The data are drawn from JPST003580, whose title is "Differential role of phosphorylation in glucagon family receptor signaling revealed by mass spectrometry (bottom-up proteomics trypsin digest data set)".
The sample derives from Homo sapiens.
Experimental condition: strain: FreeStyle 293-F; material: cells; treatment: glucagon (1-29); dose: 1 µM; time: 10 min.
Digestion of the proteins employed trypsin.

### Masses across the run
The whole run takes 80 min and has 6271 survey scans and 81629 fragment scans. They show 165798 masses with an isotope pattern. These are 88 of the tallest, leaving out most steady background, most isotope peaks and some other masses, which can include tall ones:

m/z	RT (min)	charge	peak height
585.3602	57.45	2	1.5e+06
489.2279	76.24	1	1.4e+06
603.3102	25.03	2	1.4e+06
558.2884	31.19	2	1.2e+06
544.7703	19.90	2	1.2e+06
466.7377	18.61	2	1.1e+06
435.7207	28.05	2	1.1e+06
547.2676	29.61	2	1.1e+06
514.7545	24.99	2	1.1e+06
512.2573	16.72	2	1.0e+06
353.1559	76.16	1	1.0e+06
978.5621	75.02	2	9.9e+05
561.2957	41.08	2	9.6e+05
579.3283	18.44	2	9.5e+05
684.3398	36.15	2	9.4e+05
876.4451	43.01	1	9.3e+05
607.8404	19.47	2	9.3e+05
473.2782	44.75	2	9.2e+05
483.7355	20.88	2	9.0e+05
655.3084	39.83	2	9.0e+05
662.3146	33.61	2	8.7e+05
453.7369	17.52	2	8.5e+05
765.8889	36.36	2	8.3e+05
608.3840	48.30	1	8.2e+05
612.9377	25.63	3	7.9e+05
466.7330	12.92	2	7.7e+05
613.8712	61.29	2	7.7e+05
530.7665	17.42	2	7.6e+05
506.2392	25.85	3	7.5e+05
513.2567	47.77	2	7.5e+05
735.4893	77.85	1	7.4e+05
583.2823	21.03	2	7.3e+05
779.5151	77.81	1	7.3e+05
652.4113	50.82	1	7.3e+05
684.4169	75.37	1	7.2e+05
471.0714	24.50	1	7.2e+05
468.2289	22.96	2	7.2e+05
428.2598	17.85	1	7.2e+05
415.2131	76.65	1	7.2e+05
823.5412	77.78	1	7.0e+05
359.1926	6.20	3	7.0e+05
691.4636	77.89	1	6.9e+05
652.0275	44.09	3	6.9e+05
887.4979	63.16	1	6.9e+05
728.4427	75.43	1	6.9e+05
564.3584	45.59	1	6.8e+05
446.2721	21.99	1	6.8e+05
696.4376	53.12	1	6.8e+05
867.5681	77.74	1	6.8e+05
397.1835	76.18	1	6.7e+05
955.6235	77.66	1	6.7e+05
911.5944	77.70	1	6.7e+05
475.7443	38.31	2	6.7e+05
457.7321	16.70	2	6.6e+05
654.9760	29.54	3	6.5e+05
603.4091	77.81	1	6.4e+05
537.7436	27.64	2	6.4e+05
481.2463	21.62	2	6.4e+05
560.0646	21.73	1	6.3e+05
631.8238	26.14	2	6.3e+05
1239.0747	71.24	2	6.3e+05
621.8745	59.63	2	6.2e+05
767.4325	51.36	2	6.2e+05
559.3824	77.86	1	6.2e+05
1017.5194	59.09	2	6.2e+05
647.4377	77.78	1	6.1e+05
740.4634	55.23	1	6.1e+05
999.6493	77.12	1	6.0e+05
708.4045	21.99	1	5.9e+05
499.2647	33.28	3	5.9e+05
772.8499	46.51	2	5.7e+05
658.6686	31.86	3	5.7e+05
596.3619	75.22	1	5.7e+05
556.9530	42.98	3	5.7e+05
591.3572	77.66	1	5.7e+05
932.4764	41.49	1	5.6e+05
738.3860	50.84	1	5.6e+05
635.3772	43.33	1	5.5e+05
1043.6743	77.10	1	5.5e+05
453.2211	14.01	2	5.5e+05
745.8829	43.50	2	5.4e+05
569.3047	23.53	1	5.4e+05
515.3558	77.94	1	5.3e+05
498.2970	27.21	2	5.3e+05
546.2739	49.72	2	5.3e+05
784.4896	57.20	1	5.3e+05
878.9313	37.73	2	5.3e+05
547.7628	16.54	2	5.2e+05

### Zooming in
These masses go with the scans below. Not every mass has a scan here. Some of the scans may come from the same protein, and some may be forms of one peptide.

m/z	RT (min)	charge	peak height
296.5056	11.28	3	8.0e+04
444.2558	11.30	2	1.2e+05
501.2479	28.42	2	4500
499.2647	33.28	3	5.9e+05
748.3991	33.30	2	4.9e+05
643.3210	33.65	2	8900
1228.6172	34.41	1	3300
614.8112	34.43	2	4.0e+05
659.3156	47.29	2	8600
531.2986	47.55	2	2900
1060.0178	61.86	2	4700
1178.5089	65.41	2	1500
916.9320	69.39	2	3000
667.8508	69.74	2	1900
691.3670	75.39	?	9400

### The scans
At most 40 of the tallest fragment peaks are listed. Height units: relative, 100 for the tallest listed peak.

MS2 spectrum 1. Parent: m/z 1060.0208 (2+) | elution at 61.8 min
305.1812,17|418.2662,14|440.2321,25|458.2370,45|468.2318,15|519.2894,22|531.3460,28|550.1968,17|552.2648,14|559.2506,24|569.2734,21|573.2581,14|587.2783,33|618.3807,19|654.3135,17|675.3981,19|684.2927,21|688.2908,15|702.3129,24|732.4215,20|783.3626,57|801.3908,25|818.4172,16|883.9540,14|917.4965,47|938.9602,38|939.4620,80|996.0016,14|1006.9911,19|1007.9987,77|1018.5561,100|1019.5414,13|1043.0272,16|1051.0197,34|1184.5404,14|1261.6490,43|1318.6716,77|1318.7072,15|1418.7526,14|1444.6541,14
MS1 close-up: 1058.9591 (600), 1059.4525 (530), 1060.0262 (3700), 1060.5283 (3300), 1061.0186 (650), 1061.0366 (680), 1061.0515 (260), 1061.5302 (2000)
Explained peaks:
y11 1018.5561
y19^2 iso1 939.4620
y14 1318.6716
b7-H2O 783.3626
y10 917.4965
int IGWT 458.2370
y13 1261.6490
y19^2 938.9602
precursor-H2O^2 1051.0197
b5 587.2783
y5 531.3460
b7 801.3908
b6 702.3129
b6-H2O 684.2927
b5-H2O 569.2734
y8 732.4215
y7 675.3981
y6 618.3807
y3 305.1812
b4-H2O 468.2318
b14 1444.6541
b11-H2O 1184.5404
y4 418.2662
Likeliest peptide: EIGWTDVGGWTGQGGSILGTK (99%)
Protein: ATP-dependent 6-phosphofructokinase, platelet type (PFKP, Q01813)

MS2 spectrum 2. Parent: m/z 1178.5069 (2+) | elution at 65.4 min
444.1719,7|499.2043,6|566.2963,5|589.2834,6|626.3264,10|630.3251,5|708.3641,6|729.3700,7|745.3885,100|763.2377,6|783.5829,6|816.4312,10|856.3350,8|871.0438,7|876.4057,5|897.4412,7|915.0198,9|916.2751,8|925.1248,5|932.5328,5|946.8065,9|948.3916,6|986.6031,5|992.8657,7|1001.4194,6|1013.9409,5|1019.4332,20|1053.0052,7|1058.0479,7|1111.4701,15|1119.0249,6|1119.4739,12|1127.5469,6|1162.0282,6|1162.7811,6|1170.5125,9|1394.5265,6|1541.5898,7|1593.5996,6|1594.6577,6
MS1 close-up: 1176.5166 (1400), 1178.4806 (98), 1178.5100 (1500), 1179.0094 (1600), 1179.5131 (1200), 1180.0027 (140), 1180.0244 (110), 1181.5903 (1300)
Explained peaks:
y7 745.3885
b9 1019.4332
int PGPINF 626.3264
y8 816.4312
b9-H2O 1001.4194
b12-NH3 1394.5265
b8 948.3916
b14-H2O 1593.5996
y6-H2O 630.3251
Likeliest peptide: NPTDEYLDAMM[Oxidation]NEAPGPINFT (35%); else NPTDEYLDAM[Oxidation]MNEAPGPINFT (25%)
Protein: Myosin regulatory light chain 12A (MYL12A, P19105), if the peptide is right

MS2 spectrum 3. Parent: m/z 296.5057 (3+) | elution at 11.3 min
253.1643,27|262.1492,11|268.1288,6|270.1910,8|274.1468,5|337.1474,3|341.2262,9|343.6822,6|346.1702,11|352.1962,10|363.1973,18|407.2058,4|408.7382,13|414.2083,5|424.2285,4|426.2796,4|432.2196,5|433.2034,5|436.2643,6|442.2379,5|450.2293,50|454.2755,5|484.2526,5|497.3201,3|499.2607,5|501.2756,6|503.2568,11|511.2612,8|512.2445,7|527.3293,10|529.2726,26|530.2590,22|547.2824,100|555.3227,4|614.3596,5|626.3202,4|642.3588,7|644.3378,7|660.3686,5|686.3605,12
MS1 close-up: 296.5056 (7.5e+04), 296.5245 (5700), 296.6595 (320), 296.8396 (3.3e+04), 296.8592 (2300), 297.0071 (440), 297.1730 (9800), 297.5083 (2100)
Explained peaks:
y5 547.2824
y4 450.2293
y5-H2O 529.2726
y5-NH3 530.2590
y3 363.1973
y7^2 408.7382
y6-NH3 686.3605
y2 262.1492
y3-NH3 346.1702
y6^2 352.1962
b3 341.2262
int LR 270.1910
y6-NH3^2 343.6822
int RPST 442.2379
int LRPS 454.2755
y5^2 274.1468
y4-H2O 432.2196
y4-NH3 433.2034
Likeliest peptide: ALRPSTSR (99%)
Protein: Vimentin (VIM, P08670)

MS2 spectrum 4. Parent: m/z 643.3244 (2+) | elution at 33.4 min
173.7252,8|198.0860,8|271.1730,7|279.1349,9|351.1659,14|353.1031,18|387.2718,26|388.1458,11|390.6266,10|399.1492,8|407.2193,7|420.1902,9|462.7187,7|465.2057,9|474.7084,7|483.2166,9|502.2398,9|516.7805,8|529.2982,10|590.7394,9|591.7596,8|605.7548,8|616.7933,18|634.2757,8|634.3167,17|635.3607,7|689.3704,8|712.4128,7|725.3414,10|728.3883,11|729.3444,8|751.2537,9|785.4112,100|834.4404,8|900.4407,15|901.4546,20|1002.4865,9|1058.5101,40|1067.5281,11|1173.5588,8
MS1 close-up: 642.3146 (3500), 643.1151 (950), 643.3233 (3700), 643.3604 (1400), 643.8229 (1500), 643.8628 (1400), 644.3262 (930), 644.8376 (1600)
Explained peaks:
y6 785.4112
y9 1058.5101
y3 387.2718
precursor-H2O^2 634.3167
y7 900.4407
int NGTD 388.1458
b5-H2O 483.2166
int DPE[Carbamidomethyl] 399.1492
y2-NH3 271.1730
Likeliest peptide: LNGTDPE[Carbamidomethyl]DVIR (25%); else LNGTDPED[Carbamidomethyl]VIR (15%)
Protein: Myosin regulatory light chain 12A (MYL12A, P19105) (or a close relative), if the peptide is right

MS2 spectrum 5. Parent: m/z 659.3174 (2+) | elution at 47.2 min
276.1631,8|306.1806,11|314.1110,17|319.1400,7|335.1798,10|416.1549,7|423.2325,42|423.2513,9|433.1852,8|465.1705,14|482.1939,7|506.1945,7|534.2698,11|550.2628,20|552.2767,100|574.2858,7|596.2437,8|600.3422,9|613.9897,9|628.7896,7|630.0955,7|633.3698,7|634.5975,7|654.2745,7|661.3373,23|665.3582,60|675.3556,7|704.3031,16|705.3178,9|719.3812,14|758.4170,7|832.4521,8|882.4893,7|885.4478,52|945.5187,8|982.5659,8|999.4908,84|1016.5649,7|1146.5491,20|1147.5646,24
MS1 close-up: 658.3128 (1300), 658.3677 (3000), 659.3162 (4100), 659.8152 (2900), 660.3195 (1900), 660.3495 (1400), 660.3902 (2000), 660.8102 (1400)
Explained peaks: no ion series assigned
Likeliest peptide: none found

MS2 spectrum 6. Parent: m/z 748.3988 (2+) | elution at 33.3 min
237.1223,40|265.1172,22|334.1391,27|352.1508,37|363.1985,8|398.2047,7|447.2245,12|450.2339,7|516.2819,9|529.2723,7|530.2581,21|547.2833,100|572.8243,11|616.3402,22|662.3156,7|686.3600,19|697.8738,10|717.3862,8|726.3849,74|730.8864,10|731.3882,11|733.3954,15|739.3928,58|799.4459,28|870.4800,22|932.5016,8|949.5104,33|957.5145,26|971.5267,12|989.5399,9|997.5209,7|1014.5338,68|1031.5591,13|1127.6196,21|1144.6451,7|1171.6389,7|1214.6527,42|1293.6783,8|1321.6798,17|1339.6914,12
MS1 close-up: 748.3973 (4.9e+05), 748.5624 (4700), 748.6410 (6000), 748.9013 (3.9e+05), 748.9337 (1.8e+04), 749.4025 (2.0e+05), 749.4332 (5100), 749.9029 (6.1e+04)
Against scan 3, this peptide measures about 608.29 Da heavier. The peaks in common include that scan's y3, y4 and y5. Moved by the same mass: that scan's b3 to 949.5104 (b9 here).
Explained peaks:
y5 547.2833
y10-NH3 1014.5338
precursor-H2O^2 739.3928
y12-NH3 1214.6527
a2 237.1223
b3 352.1508
b9 949.5104
y7-NH3 799.4459
b3-H2O 334.1391
y9-NH3 957.5145
y8-NH3 870.4800
y12^2 616.3402
b2 265.1172
y5-NH3 530.2581
y11-NH3 1127.6196
y6-NH3 686.3600
b13 1321.6798
y10 1031.5591
b4-H2O 447.2245
y11^2 572.8243
y13^2 697.8738
y10^2 516.2819
a13 1293.6783
y3 363.1985
y5-H2O 529.2723
b7-H2O 662.3156
y11 1144.6451
y4 450.2339
Likeliest peptide: TYSLGSALRPSTSR (99%)
Protein: Vimentin (VIM, P08670)

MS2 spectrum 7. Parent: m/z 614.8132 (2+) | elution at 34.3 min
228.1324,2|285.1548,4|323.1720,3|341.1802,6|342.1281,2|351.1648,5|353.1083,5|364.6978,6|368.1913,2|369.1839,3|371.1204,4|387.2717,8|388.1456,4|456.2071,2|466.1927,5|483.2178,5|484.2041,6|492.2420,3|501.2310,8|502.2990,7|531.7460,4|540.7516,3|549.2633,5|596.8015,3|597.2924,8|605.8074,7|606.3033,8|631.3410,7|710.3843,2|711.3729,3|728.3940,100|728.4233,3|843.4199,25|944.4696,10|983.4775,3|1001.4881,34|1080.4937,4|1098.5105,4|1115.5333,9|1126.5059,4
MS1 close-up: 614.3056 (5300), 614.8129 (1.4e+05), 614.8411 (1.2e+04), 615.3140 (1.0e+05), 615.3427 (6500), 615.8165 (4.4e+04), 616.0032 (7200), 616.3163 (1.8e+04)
Explained peaks:
y6 728.3940
y9 1001.4881
y7 843.4199
y8 944.4696
y10 1115.5333
b5 501.2310
precursor-NH3^2 606.3033
y3 387.2717
y4 502.2990
precursor-H2O^2 605.8074
y5 631.3410
b5-NH3 484.2041
y6^2 364.6978
y10-H2O^2 549.2633
b5-H2O 483.2178
b3 285.1548
y10-NH3 1098.5105
int NGTD 388.1456
y9-H2O^2 492.2420
y9-H2O 983.4775
y6-NH3 711.3729
y6-H2O 710.3843
b4-H2O 368.1913
int DPE 342.1281
b2 228.1324
Likeliest peptide: LNGTDPEDVIR (99%)
Protein: Myosin regulatory light chain 12A (MYL12A, P19105) (or a close relative)

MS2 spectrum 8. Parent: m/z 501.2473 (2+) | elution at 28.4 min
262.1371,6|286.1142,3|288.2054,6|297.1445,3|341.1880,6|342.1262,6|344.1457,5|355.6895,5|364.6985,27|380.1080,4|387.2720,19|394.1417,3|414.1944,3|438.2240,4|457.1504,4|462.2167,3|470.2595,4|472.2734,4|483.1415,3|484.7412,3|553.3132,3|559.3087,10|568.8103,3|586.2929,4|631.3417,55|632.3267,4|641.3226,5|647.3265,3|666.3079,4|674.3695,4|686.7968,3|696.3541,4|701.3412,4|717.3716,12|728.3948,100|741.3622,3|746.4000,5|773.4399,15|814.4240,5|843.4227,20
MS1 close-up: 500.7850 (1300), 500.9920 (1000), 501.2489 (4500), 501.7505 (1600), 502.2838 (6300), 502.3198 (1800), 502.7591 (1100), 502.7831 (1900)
Against scan 7, this peptide measures about 227.13 Da lighter. Shared peaks include scan 7's y3, y5, y6, y6^2 and y7.
Explained peaks:
y6 728.3948
y5 631.3417
y6^2 364.6985
y7 843.4227
y3 387.2720
y2 288.2054
int EDV 344.1457
Likeliest peptide: GTDPEDVIR (99%)
Protein: Myosin regulatory light chain 12A (MYL12A, P19105) (or a close relative)

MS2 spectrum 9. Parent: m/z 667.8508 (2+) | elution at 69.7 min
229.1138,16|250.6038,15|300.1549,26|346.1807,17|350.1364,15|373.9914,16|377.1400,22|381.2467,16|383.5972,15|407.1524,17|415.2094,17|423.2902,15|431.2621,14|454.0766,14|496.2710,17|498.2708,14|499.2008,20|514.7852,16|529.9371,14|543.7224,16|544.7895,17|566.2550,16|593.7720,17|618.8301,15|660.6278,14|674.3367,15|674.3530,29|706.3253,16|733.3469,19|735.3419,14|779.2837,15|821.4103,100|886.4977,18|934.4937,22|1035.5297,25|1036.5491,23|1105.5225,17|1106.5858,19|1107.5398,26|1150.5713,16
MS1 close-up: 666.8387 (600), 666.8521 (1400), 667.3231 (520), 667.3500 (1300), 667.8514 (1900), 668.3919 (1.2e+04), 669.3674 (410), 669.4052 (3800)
Explained peaks:
y6 821.4103
y5 674.3530
b3 300.1549
y8 1035.5297
y7 934.4937
y9 1106.5858
b5-H2O 496.2710
y9-H2O^2 544.7895
b2 229.1138
Likeliest peptide: DLATLFEELQR (99%)
Protein: HEAT repeat-containing protein 1 (HEATR1, Q9H583)

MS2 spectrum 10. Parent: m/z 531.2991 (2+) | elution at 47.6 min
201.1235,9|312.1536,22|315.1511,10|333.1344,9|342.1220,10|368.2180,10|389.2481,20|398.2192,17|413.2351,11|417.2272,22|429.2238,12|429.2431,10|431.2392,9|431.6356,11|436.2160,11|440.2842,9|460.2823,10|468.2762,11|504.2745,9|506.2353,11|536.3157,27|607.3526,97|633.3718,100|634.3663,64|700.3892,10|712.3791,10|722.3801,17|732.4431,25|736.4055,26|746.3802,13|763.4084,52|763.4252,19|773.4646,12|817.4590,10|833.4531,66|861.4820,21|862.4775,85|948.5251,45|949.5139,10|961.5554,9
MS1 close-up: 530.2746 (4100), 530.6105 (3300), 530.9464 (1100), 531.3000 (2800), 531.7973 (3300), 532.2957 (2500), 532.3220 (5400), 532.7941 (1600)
Explained peaks:
y5 633.3718
b7 833.4531
y8 948.5251
y6 732.4431
b7^2 417.2272
b3-H2O 312.1536
y7 861.4820
y7^2 431.2392
b2 201.1235
Likeliest peptide: LSEVTFRPL (99%)
Protein: HEAT repeat-containing protein 1 (HEATR1, Q9H583)

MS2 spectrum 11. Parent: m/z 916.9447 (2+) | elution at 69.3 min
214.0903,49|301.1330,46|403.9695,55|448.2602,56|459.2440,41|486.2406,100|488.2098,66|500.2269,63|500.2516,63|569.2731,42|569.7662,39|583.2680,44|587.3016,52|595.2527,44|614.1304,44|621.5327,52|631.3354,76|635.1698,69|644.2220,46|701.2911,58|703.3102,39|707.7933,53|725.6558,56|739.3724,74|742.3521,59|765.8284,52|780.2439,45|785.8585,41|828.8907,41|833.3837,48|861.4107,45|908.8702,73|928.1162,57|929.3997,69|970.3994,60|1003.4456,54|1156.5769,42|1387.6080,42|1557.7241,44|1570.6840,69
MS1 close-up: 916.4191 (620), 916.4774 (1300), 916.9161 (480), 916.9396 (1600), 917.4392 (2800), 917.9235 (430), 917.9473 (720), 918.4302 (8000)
Explained peaks:
b4 486.2406
y7 631.3354
b16-H2O 1570.6840
b13 1387.6080
b5-H2O 569.2731
Likeliest peptide: EIGWTDVGGWTGQGGSIL (60%)
Protein: ATP-dependent 6-phosphofructokinase, platelet type (PFKP, Q01813), if the peptide is right

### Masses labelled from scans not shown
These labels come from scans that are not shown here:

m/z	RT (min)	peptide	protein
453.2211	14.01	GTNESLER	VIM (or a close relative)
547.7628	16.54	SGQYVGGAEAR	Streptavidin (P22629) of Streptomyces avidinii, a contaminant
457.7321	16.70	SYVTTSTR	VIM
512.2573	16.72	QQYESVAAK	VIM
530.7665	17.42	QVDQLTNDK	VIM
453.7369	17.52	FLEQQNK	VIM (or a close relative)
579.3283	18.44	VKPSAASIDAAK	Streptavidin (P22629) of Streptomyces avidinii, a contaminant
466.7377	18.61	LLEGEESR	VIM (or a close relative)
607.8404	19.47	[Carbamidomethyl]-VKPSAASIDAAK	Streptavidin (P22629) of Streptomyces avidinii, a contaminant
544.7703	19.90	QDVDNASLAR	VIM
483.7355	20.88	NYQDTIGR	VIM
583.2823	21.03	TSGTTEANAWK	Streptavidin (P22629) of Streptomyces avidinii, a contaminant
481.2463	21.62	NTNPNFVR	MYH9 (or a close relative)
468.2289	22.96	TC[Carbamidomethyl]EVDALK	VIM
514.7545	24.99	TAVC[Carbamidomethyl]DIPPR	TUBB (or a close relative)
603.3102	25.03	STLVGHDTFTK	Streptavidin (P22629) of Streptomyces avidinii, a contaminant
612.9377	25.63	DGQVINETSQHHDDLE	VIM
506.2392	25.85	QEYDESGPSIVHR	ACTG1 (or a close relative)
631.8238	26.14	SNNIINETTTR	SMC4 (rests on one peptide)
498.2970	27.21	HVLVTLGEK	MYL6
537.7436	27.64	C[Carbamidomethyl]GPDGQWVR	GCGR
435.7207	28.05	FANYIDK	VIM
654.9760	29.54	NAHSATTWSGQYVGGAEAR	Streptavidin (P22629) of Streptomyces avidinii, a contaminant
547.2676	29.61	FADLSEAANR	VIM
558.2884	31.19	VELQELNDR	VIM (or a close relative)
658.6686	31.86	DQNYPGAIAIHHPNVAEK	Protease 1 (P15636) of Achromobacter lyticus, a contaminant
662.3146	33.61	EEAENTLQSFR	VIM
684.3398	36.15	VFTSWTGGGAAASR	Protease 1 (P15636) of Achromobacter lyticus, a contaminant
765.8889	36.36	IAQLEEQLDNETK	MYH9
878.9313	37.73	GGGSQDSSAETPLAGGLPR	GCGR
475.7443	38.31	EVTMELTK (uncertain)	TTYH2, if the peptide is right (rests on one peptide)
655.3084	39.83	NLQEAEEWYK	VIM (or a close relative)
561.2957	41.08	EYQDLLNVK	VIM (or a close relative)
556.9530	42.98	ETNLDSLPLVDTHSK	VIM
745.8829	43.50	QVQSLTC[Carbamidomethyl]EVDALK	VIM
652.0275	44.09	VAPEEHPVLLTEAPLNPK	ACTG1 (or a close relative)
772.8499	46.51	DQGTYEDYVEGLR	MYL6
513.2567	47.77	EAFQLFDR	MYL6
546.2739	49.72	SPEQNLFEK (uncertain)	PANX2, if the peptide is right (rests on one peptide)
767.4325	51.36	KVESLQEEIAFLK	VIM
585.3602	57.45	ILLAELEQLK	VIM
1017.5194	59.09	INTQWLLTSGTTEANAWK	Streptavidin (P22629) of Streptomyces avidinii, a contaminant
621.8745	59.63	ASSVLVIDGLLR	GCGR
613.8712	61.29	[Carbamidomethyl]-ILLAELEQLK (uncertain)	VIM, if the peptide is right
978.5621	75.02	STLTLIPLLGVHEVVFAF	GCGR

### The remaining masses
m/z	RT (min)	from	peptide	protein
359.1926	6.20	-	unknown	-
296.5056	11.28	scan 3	ALRPSTSR	VIM
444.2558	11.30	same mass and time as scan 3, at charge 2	ALRPSTSR	VIM
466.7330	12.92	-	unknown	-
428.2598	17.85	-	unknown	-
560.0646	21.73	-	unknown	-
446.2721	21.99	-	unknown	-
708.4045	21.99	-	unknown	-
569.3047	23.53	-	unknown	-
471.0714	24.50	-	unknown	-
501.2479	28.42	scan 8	GTDPEDVIR	MYL12A (or a close relative)
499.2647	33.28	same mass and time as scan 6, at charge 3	TYSLGSALRPSTSR	VIM
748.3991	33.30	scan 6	TYSLGSALRPSTSR	VIM
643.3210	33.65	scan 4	LNGTDPE[Carbamidomethyl]DVIR (only a guess)	MYL12A (or a close relative), if the peptide is right
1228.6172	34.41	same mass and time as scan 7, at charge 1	LNGTDPEDVIR	MYL12A (or a close relative)
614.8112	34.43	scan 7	LNGTDPEDVIR	MYL12A (or a close relative)
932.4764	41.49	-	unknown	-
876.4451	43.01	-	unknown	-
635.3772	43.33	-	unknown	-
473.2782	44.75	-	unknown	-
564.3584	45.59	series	likely an ethoxylated polymer, in a series with steps of C2H4O	-
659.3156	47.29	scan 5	unknown	-
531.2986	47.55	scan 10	LSEVTFRPL	HEATR1
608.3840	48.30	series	likely an ethoxylated polymer, in a series with steps of C2H4O	-
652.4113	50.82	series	likely an ethoxylated polymer, in a series with steps of C2H4O	-
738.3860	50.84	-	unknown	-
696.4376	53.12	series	likely an ethoxylated polymer, in a series with steps of C2H4O	-
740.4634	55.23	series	likely an ethoxylated polymer, in a series with steps of C2H4O	-
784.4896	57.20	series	likely an ethoxylated polymer, in a series with steps of C2H4O	-
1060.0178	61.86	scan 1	EIGWTDVGGWTGQGGSILGTK	PFKP
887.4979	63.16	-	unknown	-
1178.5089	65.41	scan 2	NPTDEYLDAMM[Oxidation]NEAPGPINFT (only a guess)	MYL12A, if the peptide is right
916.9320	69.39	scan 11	EIGWTDVGGWTGQGGSIL (uncertain)	PFKP, if the peptide is right
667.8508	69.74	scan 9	DLATLFEELQR	HEATR1
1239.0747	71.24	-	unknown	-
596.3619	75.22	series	likely an ethoxylated polymer, in a series with steps of C2H4O	-
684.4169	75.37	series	likely an ethoxylated polymer, in a series with steps of C2H4O	-
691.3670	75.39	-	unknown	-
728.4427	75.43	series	likely an ethoxylated polymer, in a series with steps of C2H4O	-
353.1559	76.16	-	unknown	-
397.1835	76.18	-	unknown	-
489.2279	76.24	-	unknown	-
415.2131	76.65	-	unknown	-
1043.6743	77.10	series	likely an ethoxylated polymer, in a series with steps of C2H4O	-
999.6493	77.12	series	likely an ethoxylated polymer, in a series with steps of C2H4O	-
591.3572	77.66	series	likely an ethoxylated polymer, in a series with steps of C2H4O	-
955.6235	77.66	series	likely an ethoxylated polymer, in a series with steps of C2H4O	-
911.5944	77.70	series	likely an ethoxylated polymer, in a series with steps of C2H4O	-
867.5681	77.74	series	likely an ethoxylated polymer, in a series with steps of C2H4O	-
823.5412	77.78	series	likely an ethoxylated polymer, in a series with steps of C2H4O	-
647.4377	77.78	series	likely an ethoxylated polymer, in a series with steps of C2H4O	-
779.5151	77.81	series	likely an ethoxylated polymer, in a series with steps of C2H4O	-
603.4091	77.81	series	likely an ethoxylated polymer, in a series with steps of C2H4O	-
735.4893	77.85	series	likely an ethoxylated polymer, in a series with steps of C2H4O	-
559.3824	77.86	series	likely an ethoxylated polymer, in a series with steps of C2H4O	-
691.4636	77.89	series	likely an ethoxylated polymer, in a series with steps of C2H4O	-
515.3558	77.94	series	likely an ethoxylated polymer, in a series with steps of C2H4O	-

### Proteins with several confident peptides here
- Scans 3 and 6: 2 peptides of Vimentin (VIM, P08670). These scans cover residues 37-50 of its 466 residues.
- Scans 7 and 8: 2 peptides of Myosin regulatory light chain 12A (MYL12A, P19105). These scans cover residues 93-103 of its 171 residues. Each could also come from a close relative. Scans 2 and 4 may belong here too.
- Scans 9 and 10: 2 peptides of HEAT repeat-containing protein 1 (HEATR1, Q9H583). These scans cover residues 976-986 and 1907-1915 of its 2144 residues.